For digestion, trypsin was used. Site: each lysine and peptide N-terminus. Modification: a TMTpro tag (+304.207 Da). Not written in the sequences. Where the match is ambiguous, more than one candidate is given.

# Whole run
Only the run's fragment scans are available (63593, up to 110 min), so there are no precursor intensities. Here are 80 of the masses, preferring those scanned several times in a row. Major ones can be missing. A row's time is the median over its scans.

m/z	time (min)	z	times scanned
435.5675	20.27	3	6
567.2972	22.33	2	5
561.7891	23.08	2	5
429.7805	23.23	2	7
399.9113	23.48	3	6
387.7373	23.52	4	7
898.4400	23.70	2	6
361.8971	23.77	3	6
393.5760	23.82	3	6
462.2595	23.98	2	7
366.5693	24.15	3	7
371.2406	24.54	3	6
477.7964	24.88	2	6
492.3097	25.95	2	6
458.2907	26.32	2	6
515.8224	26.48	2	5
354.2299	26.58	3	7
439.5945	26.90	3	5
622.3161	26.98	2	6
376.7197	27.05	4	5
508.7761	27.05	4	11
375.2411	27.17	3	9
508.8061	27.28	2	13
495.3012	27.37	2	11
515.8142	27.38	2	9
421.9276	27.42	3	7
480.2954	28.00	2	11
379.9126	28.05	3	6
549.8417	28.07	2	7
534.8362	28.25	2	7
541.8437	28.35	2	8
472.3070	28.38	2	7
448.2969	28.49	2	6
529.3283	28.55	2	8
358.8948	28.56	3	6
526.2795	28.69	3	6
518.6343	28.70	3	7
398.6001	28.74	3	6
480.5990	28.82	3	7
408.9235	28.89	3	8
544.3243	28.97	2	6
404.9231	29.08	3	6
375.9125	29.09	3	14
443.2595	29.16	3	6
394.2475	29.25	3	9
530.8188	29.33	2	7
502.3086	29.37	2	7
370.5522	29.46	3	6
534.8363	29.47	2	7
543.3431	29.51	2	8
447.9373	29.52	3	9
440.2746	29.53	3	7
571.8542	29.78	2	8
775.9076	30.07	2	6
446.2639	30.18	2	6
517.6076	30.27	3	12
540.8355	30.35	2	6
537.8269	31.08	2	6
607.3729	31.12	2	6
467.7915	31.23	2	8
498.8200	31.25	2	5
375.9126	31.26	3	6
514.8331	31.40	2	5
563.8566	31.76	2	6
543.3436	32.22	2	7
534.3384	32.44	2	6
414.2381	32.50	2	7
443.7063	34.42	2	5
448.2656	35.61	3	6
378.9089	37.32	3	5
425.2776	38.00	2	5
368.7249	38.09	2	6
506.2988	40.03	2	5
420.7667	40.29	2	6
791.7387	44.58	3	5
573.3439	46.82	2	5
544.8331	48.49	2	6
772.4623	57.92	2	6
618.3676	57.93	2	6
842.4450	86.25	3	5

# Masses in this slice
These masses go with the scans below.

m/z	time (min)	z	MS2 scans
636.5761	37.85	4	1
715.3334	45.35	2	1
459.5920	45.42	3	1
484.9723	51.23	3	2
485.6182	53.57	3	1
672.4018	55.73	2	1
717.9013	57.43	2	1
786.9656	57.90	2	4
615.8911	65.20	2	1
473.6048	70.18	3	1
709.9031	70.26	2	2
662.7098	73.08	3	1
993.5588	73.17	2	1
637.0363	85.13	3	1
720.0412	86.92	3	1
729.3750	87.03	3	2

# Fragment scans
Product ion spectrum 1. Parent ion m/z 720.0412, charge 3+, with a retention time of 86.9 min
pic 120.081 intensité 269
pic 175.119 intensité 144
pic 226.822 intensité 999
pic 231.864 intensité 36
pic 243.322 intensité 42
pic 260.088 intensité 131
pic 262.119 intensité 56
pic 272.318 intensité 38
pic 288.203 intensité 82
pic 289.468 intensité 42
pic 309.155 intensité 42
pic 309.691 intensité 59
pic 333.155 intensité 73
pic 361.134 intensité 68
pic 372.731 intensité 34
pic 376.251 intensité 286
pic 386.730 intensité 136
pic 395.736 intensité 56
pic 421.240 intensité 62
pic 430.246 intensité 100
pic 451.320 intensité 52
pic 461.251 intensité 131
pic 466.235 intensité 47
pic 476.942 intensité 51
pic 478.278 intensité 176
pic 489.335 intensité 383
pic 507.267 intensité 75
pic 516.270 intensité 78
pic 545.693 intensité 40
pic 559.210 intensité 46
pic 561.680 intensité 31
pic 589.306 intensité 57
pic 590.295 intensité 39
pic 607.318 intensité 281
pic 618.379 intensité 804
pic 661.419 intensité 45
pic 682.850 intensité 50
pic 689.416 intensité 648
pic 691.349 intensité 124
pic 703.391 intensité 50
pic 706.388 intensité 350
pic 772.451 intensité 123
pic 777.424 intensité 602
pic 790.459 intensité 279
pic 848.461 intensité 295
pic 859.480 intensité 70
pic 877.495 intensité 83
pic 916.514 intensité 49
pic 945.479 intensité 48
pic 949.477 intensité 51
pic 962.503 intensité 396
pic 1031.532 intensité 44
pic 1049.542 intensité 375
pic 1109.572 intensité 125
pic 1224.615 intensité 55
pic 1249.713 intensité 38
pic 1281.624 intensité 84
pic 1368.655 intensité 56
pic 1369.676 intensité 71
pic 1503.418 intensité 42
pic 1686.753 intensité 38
Assigned peaks: [(175.119, "y1"), (288.203, "y2"), (478.278, "y3"), (607.318, "y4"), (706.388, "y5"), (777.424, "y6"), (848.461, "y7"), (962.503, "y8"), (1109.572, "y9"), (1281.624, "y11"), (1368.655, "y12"), (376.251, "b1"), (489.335, "b2"), (618.379, "b3"), (689.416, "b4"), (790.459, "b5"), (877.495, "b6"), (1049.542, "b8"), (461.251, "y3-NH3"), (589.306, "y4-H2O"), (590.295, "y4-NH3"), (945.479, "y8-NH3"), (772.451, "b5-H2O"), (859.480, "b6-H2O"), (1031.532, "b8-H2O"), (661.419, "a4"), (260.088, "int(SGD)"), (262.119, "int(FN)"), (333.155, "int(FNA)"), (361.134, "int(TSGD)"), (120.081, "F immonium")]
Top hit: ALEATSGDFNAAVEW[Trp->Kynurenin]LR
Probability: 0.90

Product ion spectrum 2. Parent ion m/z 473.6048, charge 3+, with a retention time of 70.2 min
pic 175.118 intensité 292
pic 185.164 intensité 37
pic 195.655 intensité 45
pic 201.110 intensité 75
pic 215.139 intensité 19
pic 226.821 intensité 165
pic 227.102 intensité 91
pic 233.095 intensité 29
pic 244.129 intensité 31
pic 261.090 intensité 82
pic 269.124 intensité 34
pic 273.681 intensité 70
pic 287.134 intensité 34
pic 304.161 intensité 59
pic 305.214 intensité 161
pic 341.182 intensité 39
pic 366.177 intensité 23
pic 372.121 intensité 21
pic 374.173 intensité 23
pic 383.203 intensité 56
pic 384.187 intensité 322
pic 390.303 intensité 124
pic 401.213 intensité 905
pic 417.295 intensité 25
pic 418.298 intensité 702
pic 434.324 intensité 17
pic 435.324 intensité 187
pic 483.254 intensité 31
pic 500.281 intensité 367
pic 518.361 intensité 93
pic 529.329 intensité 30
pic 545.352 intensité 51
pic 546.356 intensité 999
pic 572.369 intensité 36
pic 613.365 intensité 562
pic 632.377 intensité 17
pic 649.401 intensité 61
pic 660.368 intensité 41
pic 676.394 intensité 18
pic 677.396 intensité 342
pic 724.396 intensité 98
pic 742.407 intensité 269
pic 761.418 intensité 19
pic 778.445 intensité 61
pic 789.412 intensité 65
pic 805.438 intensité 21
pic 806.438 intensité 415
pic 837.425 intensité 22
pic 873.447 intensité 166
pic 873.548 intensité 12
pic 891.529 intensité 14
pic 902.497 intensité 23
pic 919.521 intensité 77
Assigned peaks: [(175.118, "y1"), (304.161, "y2"), (401.213, "y3"), (201.110, "y3++"), (500.281, "y4"), (613.365, "y5"), (742.407, "y6"), (873.447, "y7"), (418.298, "b1"), (546.356, "b2"), (677.396, "b3"), (806.438, "b4"), (919.521, "b5"), (287.134, "y2-NH3"), (383.203, "y3-H2O"), (384.187, "y3-NH3"), (483.254, "y4-NH3"), (724.396, "y6-H2O"), (529.329, "b2-NH3"), (660.368, "b3-NH3"), (789.412, "b4-NH3"), (902.497, "b5-NH3"), (390.303, "a1"), (518.361, "a2"), (649.401, "a3"), (778.445, "a4"), (891.529, "a5"), (227.102, "int(PE)"), (233.095, "int(ME-CO)"), (261.090, "int(ME)"), (374.173, "int(MEL)"), (305.214, "cleaved tag")]
Top hit: LQMELVPER
Probability: 0.99

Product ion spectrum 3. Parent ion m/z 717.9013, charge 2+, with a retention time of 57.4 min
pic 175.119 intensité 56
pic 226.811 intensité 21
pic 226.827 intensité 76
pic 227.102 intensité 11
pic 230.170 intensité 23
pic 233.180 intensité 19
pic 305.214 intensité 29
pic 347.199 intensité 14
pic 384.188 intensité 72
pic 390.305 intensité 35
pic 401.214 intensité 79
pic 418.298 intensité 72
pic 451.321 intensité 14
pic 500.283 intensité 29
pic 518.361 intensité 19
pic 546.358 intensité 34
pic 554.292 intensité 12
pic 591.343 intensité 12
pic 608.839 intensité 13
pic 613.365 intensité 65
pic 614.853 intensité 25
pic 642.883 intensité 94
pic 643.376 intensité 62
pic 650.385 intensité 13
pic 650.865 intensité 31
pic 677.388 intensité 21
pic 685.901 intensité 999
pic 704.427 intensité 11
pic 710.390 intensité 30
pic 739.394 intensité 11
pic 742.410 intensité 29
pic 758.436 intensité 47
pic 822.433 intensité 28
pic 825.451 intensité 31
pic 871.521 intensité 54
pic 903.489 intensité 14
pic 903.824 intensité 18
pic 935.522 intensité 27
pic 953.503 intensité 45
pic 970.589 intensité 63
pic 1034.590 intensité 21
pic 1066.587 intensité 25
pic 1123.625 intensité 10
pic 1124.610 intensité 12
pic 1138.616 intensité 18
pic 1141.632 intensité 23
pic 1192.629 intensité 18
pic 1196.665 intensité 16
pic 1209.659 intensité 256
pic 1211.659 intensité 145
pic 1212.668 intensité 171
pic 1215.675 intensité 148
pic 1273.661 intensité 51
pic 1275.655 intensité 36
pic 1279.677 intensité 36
Compared with scan 2, this peptide measures about 16.00 Da heavier. Shared peaks include scan 2's b1, b2, y1, y3, y4, y5 and y6. Moved by the same mass: that scan's b4 to 822.433, b5 to 935.522.
Assigned peaks: [(175.119, "y1"), (401.214, "y3"), (500.283, "y4"), (613.365, "y5"), (742.410, "y6"), (418.298, "b1"), (546.358, "b2"), (822.433, "b4"), (935.522, "b5"), (1034.590, "b6"), (384.188, "y3-NH3"), (825.451, "y7-CH4SO"), (953.503, "y8-CH4SO"), (758.436, "b4-CH4SO"), (871.521, "b5-CH4SO"), (970.589, "b6-CH4SO"), (390.305, "a1"), (518.361, "a2"), (685.901, "parent-CH4SO++"), (305.214, "cleaved tag")]
Top hit: LQM[Oxidation]ELVPER
Probability: 0.99

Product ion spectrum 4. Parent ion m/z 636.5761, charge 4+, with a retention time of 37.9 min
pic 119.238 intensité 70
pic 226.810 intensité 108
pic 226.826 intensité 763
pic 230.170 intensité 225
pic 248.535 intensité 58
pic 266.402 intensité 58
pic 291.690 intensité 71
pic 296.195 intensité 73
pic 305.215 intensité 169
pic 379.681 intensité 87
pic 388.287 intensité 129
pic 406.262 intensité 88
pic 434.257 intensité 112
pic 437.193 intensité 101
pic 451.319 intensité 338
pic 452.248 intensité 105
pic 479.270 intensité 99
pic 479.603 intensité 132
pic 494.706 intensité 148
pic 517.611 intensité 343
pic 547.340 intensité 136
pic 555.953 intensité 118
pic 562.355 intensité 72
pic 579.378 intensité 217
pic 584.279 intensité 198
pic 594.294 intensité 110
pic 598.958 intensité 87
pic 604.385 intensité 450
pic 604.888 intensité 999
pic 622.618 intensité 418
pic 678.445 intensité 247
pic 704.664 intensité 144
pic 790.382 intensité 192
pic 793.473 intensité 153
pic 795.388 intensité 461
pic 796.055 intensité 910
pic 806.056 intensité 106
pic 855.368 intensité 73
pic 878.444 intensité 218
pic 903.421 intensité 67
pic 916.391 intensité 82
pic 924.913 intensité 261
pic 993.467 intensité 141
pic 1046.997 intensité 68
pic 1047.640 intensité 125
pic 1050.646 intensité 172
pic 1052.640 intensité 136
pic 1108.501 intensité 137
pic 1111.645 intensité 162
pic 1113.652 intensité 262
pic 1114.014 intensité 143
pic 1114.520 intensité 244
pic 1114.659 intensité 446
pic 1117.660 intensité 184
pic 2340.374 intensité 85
Assigned peaks: [(451.319, "y1"), (579.378, "y2"), (678.445, "y3"), (793.473, "y4"), (479.270, "y9+++"), (517.611, "y10+++"), (555.953, "y11+++"), (594.294, "y12+++"), (434.257, "b1"), (547.340, "b2"), (878.444, "b5"), (993.467, "b6"), (1108.501, "b7"), (584.279, "b12+++"), (622.618, "b13+++"), (562.355, "y2-NH3"), (924.913, "b13-NH3++"), (406.262, "a1"), (305.215, "cleaved tag"), (479.603, "y9+++ isotope")]
Top hit: EISEDDDRRSQDDVQK
Probability: 0.99

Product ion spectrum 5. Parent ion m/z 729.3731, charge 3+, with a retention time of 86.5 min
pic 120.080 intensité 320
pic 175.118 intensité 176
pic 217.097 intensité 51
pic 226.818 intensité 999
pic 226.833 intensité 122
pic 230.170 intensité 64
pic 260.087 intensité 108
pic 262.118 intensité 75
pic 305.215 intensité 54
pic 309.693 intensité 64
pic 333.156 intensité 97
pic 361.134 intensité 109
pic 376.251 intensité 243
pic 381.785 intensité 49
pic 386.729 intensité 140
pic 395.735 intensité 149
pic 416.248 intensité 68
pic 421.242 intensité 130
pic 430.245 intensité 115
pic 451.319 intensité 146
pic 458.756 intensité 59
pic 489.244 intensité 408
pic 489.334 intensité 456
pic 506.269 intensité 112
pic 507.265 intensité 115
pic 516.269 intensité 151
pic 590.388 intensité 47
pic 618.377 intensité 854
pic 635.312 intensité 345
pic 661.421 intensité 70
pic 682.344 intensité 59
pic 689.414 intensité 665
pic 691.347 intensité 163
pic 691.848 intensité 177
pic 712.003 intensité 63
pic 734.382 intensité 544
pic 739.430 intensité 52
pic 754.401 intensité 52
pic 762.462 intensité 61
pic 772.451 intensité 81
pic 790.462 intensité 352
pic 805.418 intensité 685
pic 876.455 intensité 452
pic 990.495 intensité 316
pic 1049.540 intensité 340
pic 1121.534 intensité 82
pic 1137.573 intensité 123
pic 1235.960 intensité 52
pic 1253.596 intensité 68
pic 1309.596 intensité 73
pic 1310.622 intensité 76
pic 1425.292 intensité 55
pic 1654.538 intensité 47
Relative to scan 1, the neutral mass is about 28.00 Da heavier. Recurring here: scan 1's b1, b2, b3, b4, b5, b8 and y1. Moved by the same mass: scan 1's y3 to 506.269, y4 to 635.312, y5 to 734.382, y6 to 805.418, y7 to 876.455.
Assigned peaks: [(175.118, "y1"), (506.269, "y3"), (635.312, "y4"), (734.382, "y5"), (805.418, "y6"), (876.455, "y7"), (990.495, "y8"), (1137.573, "y9"), (376.251, "b1"), (489.334, "b2"), (618.377, "b3"), (689.414, "b4"), (790.462, "b5"), (1049.540, "b8"), (489.244, "y3-NH3"), (772.451, "b5-H2O"), (661.421, "a4"), (762.462, "a5"), (260.087, "int(SGD)"), (262.118, "int(FN)"), (333.156, "int(FNA)"), (361.134, "int(TSGD)"), (120.080, "F immonium"), (305.215, "cleaved tag")]
Top hit: ALEATSGDFNAAVEW[Dioxidation]LR
Probability: 0.90

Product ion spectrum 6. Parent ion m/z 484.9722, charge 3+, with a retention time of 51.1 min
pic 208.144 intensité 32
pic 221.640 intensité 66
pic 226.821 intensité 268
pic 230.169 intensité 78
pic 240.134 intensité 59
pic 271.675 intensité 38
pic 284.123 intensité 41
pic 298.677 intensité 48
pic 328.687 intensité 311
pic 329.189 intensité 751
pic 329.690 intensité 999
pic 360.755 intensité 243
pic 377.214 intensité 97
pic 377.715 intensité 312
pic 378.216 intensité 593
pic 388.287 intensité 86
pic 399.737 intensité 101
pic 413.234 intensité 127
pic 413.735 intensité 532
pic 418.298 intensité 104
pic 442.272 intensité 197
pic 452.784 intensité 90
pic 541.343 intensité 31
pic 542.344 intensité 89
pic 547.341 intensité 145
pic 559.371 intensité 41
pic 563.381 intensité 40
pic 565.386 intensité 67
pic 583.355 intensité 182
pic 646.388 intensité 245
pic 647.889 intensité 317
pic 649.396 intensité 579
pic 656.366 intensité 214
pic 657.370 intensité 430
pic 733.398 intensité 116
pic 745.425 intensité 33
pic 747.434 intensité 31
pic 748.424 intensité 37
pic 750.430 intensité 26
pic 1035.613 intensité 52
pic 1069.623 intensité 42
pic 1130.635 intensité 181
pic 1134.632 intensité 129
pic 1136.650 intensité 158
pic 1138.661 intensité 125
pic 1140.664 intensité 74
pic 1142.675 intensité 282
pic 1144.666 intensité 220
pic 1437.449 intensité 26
Assigned peaks: [(360.755, "y3++"), (1035.613, "y6"), (418.298, "b1"), (547.341, "b2"), (733.398, "b4"), (583.355, "b5++")]
Top hit: LEADKLR
Probability: 0.30
Other candidates: another sequence or form (0.70)

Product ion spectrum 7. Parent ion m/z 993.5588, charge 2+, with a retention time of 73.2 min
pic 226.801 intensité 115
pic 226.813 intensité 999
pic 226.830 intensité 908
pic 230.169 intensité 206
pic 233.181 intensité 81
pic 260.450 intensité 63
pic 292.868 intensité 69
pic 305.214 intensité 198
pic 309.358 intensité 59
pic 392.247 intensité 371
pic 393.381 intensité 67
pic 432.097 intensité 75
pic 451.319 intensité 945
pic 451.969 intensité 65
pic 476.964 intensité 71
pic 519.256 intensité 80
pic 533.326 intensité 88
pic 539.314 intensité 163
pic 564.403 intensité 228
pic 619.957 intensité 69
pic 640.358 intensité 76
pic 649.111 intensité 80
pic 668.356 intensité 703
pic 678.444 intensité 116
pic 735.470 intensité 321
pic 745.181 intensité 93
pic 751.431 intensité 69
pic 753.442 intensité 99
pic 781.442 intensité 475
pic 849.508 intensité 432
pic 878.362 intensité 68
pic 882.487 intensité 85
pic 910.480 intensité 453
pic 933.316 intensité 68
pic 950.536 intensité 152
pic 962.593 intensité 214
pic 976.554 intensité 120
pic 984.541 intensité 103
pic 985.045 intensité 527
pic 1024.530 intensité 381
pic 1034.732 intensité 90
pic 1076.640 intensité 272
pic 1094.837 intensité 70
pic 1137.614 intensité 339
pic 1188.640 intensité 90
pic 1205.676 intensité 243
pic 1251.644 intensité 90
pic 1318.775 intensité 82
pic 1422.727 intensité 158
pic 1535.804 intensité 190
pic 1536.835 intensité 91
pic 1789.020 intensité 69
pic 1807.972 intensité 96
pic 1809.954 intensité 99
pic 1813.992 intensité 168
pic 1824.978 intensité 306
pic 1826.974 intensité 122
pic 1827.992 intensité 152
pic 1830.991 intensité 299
Assigned peaks: [(451.319, "y1"), (564.403, "y2"), (678.444, "y3"), (735.470, "y4"), (849.508, "y5"), (962.593, "y6"), (1076.640, "y7"), (1205.676, "y8"), (1318.775, "y9"), (392.247, "b1"), (539.314, "b2"), (668.356, "b3"), (781.442, "b4"), (910.480, "b5"), (1024.530, "b6"), (1137.614, "b7"), (1251.644, "b8"), (1422.727, "b10"), (1535.804, "b11"), (1188.640, "y8-NH3"), (640.358, "a3"), (753.442, "a4"), (882.487, "a5"), (984.541, "parent-H2O++"), (985.045, "parent-NH3++"), (305.214, "cleaved tag")]
Top hit: SFEIENLNGNIK
Probability: 0.99

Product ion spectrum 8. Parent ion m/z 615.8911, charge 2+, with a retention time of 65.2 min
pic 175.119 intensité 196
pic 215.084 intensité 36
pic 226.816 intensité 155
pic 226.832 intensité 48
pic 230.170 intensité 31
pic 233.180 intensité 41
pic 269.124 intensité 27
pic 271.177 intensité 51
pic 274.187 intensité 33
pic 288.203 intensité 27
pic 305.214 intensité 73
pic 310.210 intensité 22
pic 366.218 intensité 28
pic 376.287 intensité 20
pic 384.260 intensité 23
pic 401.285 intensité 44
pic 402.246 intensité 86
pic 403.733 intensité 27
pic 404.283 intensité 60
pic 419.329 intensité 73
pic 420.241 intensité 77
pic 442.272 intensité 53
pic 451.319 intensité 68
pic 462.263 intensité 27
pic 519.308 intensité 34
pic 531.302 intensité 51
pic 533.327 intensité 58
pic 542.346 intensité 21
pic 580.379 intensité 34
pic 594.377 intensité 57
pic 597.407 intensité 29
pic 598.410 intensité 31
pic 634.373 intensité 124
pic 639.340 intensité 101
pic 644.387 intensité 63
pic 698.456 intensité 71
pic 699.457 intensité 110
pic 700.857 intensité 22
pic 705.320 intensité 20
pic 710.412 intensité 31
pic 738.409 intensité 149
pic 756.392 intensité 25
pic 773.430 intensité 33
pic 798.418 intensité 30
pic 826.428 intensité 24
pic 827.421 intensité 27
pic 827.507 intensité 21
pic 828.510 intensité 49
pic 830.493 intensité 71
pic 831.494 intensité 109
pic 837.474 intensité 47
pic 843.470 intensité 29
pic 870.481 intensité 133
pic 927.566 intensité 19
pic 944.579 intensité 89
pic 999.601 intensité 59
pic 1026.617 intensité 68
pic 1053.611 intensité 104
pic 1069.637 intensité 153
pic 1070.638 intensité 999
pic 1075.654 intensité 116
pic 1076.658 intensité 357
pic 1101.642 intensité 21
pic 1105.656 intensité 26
Assigned peaks: [(175.119, "y1"), (288.203, "y2"), (401.285, "y3"), (597.407, "y5"), (698.456, "y6"), (404.283, "b1"), (533.327, "b2"), (634.373, "b3"), (830.493, "b5"), (271.177, "y2-NH3"), (384.260, "y3-NH3"), (580.379, "y5-NH3"), (376.287, "a1"), (305.214, "cleaved tag")]
Top hit: VETPVLIR
Probability: 0.99

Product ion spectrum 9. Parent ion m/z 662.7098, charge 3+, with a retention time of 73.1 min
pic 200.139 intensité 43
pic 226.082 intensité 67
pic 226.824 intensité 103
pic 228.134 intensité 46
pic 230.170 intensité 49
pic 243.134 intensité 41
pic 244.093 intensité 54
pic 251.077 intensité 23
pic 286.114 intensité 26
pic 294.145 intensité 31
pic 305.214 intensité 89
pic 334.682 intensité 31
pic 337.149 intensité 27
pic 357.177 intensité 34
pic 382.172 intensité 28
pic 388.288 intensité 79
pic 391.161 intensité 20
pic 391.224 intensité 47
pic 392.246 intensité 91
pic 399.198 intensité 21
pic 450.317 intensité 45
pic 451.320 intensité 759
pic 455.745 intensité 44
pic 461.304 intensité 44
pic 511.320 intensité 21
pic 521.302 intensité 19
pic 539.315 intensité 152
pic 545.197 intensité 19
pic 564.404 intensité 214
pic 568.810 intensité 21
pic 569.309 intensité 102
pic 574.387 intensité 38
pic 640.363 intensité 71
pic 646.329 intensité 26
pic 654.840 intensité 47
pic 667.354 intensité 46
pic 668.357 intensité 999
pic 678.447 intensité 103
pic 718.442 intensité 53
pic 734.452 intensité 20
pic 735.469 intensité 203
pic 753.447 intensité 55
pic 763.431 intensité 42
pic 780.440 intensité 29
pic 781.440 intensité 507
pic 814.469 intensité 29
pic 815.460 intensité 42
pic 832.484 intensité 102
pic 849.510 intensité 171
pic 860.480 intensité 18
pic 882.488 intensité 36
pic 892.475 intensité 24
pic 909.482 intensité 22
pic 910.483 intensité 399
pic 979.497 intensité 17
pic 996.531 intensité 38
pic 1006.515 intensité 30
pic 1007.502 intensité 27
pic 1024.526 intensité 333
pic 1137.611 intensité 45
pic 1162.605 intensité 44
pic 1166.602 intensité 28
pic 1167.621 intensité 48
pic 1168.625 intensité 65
The same neutral mass as scan 7, in a different charge state and at about the same time. Shared peaks include scan 7's b5, b6, b7, y1, y2, y3, y4 and y5.
Assigned peaks: [(451.320, "y1"), (564.404, "y2"), (678.447, "y3"), (735.469, "y4"), (849.510, "y5"), (392.246, "b1"), (539.315, "b2"), (668.357, "b3"), (781.440, "b4"), (910.483, "b5"), (1024.526, "b6"), (1137.611, "b7"), (718.442, "y4-NH3"), (832.484, "y5-NH3"), (521.302, "b2-H2O"), (763.431, "b4-H2O"), (892.475, "b5-H2O"), (1006.515, "b6-H2O"), (1007.502, "b6-NH3"), (511.320, "a2"), (640.363, "a3"), (753.447, "a4"), (882.488, "a5"), (996.531, "a6"), (200.139, "int(NL-CO)"), (226.082, "int(EN-H2O)"), (228.134, "int(NL)"), (243.134, "int(EI)"), (244.093, "int(EN)"), (286.114, "int(NGN)"), (357.177, "int(IEN)"), (399.198, "int(NLNG)"), (305.214, "cleaved tag")]
Top hit: SFEIENLNGNIK
Probability: 0.99

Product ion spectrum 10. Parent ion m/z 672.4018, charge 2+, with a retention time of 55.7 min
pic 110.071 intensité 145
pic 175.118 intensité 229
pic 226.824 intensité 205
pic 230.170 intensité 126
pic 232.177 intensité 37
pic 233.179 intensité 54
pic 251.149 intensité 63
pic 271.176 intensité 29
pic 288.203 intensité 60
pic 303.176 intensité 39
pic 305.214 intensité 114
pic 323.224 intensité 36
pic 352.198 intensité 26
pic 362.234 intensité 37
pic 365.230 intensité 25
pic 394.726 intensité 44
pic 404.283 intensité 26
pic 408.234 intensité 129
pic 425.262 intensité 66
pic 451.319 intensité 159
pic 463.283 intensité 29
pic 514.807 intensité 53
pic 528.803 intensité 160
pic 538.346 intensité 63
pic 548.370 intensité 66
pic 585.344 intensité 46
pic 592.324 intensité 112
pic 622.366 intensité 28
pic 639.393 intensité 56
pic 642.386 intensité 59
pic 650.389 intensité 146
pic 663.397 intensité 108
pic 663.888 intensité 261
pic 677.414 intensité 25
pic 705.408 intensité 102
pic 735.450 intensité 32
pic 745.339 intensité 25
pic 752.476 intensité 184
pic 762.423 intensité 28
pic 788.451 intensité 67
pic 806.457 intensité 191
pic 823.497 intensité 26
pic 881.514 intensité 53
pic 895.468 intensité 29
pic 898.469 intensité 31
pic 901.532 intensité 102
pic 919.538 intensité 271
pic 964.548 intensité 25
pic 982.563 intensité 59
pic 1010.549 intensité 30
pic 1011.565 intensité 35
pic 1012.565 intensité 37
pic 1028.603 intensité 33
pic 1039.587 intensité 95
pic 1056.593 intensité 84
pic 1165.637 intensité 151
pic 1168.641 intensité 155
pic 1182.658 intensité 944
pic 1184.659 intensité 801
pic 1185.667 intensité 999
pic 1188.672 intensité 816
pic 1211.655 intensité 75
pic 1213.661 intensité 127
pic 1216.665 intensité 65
Assigned peaks: [(175.118, "y1"), (288.203, "y2"), (425.262, "y3"), (538.346, "y4"), (639.393, "y5"), (752.476, "y6"), (881.514, "y7"), (982.563, "y8"), (362.234, "b1"), (463.283, "b2"), (592.324, "b3"), (705.408, "b4"), (806.457, "b5"), (919.538, "b6"), (1056.593, "b7"), (528.803, "b7++"), (585.344, "b8++"), (271.176, "y2-NH3"), (408.234, "y3-NH3"), (622.366, "y5-NH3"), (735.450, "y6-NH3"), (964.548, "y8-H2O"), (788.451, "b5-H2O"), (901.532, "b6-H2O"), (677.414, "a4"), (1028.603, "a7"), (663.397, "parent-H2O++"), (663.888, "parent-NH3++"), (352.198, "int(TLH)"), (110.071, "H immonium"), (305.214, "cleaved tag")]
Top hit: GTEITLHLR
Probability: 0.99

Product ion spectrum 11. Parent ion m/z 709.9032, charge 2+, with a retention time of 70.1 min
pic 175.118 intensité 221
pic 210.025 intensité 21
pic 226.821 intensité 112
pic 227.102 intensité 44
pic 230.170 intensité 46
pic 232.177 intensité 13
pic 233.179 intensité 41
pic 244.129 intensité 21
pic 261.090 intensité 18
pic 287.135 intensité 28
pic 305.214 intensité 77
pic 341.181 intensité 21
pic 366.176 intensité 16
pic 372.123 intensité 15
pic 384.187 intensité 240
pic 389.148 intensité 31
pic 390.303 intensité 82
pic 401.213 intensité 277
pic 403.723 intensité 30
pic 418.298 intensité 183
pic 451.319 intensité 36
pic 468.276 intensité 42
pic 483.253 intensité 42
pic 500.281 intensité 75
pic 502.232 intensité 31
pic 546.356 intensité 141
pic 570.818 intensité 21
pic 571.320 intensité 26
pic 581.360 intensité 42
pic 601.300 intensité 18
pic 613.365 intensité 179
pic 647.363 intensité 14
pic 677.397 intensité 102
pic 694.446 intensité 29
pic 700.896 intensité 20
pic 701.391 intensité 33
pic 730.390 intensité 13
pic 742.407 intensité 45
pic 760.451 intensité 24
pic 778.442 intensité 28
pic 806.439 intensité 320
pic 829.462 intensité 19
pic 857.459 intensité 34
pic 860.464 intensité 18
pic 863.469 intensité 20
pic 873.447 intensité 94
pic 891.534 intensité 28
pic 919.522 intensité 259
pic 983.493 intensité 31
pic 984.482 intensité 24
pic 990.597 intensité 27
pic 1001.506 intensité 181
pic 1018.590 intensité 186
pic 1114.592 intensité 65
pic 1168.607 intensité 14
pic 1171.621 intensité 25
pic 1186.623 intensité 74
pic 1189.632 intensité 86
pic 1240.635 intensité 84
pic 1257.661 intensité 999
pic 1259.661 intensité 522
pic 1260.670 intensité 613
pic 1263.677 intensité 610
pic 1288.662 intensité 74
The same neutral mass as scan 2, at another charge and at about the same time. Recurring here: that scan's b4, b5, y1, y3, y4, y5, y6 and y7.
Assigned peaks: [(175.118, "y1"), (401.213, "y3"), (500.281, "y4"), (613.365, "y5"), (742.407, "y6"), (873.447, "y7"), (1001.506, "y8"), (418.298, "b1"), (546.356, "b2"), (677.397, "b3"), (806.439, "b4"), (919.522, "b5"), (1018.590, "b6"), (287.135, "y2-NH3"), (384.187, "y3-NH3"), (483.253, "y4-NH3"), (983.493, "y8-H2O"), (984.482, "y8-NH3"), (390.303, "a1"), (778.442, "a4"), (990.597, "a6"), (700.896, "parent-H2O++"), (701.391, "parent-NH3++"), (227.102, "int(PE)"), (261.090, "int(ME)"), (389.148, "int(QME)"), (502.232, "int(QMEL)"), (305.214, "cleaved tag")]
Top hit: LQMELVPER
Probability: 0.99

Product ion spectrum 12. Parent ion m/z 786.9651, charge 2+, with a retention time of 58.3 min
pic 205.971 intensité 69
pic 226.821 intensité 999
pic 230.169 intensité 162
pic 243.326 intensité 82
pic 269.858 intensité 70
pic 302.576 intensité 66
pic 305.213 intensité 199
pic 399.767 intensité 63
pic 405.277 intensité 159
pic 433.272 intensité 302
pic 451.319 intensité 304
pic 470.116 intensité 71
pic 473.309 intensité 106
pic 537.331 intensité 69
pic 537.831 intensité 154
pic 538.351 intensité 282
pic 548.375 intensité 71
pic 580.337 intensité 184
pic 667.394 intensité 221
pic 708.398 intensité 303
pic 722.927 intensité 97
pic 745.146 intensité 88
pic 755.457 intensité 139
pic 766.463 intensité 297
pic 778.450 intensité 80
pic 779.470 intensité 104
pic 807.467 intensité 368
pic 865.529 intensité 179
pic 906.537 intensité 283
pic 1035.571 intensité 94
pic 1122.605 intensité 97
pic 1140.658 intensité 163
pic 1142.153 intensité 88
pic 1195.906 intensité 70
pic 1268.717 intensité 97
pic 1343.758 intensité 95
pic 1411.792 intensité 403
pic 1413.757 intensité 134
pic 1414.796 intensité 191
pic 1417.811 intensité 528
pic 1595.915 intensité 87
Assigned peaks: [(451.319, "y1"), (538.351, "y2"), (667.394, "y3"), (766.463, "y4"), (865.529, "y5"), (1140.658, "y7"), (433.272, "b1"), (580.337, "b2"), (708.398, "b3"), (807.467, "b4"), (906.537, "b5"), (1035.571, "b6"), (1122.605, "b7"), (405.277, "a1"), (779.470, "a4"), (778.450, "parent-NH3++"), (305.213, "cleaved tag")]
Top hit: QFQVVESK
Probability: 0.99

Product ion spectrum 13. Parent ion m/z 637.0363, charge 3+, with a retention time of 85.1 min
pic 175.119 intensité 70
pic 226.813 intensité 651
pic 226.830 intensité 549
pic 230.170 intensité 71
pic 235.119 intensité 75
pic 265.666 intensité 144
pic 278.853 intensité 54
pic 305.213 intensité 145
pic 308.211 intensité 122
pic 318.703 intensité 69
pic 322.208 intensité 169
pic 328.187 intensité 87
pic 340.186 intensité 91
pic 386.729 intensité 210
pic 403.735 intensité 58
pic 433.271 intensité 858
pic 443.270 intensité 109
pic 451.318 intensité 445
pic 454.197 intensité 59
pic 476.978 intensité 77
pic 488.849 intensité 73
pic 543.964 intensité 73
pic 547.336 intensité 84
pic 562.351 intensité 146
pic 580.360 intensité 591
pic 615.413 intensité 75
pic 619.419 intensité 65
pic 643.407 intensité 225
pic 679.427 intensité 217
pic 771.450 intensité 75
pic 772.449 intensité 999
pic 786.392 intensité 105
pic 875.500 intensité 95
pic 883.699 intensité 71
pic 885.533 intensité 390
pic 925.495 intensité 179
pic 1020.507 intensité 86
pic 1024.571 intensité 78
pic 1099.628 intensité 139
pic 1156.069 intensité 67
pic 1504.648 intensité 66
Assigned peaks: [(451.318, "y1"), (580.360, "y2"), (679.427, "y3"), (925.495, "y5"), (1024.571, "y6"), (433.271, "b1"), (643.407, "b3"), (772.449, "b4"), (885.533, "b5"), (1099.628, "b7"), (562.351, "y2-H2O"), (615.413, "a3"), (328.187, "int(LVD)"), (340.186, "int(PLE)"), (305.213, "cleaved tag")]
Top hit: QPLELVDMVEK
Probability: 0.99

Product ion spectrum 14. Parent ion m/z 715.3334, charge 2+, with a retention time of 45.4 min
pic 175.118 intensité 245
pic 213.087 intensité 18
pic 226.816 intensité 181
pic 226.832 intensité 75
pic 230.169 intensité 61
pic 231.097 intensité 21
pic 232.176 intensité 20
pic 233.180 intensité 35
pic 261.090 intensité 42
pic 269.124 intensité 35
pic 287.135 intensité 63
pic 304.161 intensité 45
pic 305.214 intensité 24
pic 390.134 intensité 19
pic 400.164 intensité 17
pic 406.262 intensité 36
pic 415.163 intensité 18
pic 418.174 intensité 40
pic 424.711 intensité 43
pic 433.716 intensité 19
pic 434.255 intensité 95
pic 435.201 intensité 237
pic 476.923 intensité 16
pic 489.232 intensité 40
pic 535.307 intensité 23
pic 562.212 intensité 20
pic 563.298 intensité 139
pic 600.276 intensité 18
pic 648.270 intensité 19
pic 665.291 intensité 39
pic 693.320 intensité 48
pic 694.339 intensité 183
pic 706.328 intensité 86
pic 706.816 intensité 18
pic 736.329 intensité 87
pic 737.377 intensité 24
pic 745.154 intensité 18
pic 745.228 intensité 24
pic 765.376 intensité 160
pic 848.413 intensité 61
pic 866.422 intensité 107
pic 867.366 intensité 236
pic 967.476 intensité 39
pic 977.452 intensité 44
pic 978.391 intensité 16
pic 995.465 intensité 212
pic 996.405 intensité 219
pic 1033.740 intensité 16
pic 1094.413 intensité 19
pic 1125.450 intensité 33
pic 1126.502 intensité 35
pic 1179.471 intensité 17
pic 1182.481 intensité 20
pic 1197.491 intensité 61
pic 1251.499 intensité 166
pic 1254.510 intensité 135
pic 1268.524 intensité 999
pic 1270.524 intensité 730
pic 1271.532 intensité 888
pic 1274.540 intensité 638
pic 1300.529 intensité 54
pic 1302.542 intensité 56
Assigned peaks: [(175.118, "y1"), (304.161, "y2"), (435.201, "y3"), (665.291, "y5"), (736.329, "y6"), (867.366, "y7"), (996.405, "y8"), (434.255, "b1"), (563.298, "b2"), (694.339, "b3"), (765.376, "b4"), (866.422, "b5"), (995.465, "b6"), (1126.502, "b7"), (287.135, "y2-NH3"), (418.174, "y3-NH3"), (648.270, "y5-NH3"), (978.391, "y8-H2O"), (848.413, "b5-H2O"), (977.452, "b6-H2O"), (406.262, "a1"), (535.307, "a2"), (737.377, "a4"), (967.476, "a6"), (706.328, "parent-H2O++"), (706.816, "parent-NH3++"), (390.134, "int(EME)"), (305.214, "cleaved tag")]
Top hit: EEMATEMER
Probability: 0.99

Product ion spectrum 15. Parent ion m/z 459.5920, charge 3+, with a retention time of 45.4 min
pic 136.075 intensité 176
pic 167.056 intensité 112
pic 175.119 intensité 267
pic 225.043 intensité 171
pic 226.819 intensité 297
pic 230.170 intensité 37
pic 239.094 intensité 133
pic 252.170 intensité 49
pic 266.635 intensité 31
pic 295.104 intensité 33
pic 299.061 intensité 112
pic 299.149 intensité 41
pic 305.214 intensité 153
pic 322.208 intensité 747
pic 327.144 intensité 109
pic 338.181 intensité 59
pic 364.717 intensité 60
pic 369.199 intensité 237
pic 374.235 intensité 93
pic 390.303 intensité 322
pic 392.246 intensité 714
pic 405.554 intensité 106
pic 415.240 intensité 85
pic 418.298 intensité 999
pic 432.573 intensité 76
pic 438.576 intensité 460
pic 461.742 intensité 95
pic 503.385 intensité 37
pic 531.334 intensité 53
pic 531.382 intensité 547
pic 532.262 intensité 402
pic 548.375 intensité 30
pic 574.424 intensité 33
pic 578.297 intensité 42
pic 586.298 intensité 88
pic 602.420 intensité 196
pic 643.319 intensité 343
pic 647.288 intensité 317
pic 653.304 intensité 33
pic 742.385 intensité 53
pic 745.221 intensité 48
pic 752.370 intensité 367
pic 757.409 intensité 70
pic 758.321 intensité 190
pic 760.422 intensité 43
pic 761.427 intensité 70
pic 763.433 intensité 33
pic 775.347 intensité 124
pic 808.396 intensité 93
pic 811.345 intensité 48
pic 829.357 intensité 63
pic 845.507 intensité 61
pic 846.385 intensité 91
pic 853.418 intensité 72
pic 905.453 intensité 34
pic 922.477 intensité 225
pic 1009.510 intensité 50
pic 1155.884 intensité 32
Assigned peaks: [(175.119, "y1"), (369.199, "y3"), (532.262, "y4"), (266.635, "y4++"), (647.288, "y5"), (775.347, "y6"), (846.385, "y7"), (418.298, "b1"), (531.382, "b2"), (602.420, "b3"), (845.507, "b5"), (758.321, "y6-NH3"), (829.357, "y7-NH3"), (390.303, "a1"), (503.385, "a2"), (574.424, "a3"), (136.075, "Y immonium"), (305.214, "cleaved tag")]
Top hit: IIAQDYGHR
Probability: 0.99

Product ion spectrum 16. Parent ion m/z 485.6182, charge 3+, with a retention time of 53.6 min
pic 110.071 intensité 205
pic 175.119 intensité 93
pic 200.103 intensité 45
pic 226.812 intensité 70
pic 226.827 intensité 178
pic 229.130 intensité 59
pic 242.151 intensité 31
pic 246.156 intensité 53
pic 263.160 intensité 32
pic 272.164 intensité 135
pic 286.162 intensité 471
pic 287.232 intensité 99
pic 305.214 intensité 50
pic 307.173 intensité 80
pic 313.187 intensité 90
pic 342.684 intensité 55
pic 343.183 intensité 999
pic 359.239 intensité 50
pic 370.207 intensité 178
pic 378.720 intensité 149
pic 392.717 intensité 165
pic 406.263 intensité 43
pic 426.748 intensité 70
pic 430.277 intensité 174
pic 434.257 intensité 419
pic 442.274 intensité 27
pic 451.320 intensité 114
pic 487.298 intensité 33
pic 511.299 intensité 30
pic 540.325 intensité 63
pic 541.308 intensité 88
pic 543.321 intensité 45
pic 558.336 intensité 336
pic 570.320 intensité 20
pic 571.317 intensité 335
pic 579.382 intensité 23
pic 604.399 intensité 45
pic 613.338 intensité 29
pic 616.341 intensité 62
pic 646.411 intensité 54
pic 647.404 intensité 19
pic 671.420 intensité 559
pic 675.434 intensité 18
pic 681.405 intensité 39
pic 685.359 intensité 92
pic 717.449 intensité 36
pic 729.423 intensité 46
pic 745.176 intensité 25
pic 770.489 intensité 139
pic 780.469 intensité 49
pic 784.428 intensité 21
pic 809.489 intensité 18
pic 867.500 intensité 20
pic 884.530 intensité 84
Assigned peaks: [(175.119, "y1"), (246.156, "y2"), (359.239, "y3"), (430.277, "y4"), (558.336, "y5"), (671.420, "y6"), (770.489, "y7"), (884.530, "y8"), (511.299, "y9++"), (434.257, "b1"), (571.317, "b2"), (286.162, "b2++"), (685.359, "b3"), (343.183, "b3++"), (784.428, "b4"), (392.717, "b4++"), (229.130, "y2-NH3"), (541.308, "y5-NH3"), (867.500, "y8-NH3"), (406.263, "a1"), (543.321, "a2"), (200.103, "int(QA)"), (242.151, "int(LQ)"), (313.187, "int(LQA)"), (110.071, "H immonium"), (305.214, "cleaved tag")]
Top hit: EHNVLQAIAR
Probability: 0.99

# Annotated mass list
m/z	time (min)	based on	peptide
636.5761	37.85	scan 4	EISEDDDRRSQDDVQK
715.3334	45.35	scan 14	EEMATEMER
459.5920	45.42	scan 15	IIAQDYGHR
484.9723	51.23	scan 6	LEADKLR (only a guess)
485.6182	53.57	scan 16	EHNVLQAIAR
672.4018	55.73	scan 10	GTEITLHLR
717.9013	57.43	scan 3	LQM[Oxidation]ELVPER
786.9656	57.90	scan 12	QFQVVESK
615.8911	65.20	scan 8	VETPVLIR
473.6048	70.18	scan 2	LQMELVPER
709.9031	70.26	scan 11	LQMELVPER
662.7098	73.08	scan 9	SFEIENLNGNIK
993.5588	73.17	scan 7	SFEIENLNGNIK
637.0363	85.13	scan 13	QPLELVDMVEK
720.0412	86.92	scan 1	ALEATSGDFNAAVEW[Trp->Kynurenin]LR
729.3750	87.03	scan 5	ALEATSGDFNAAVEW[Dioxidation]LR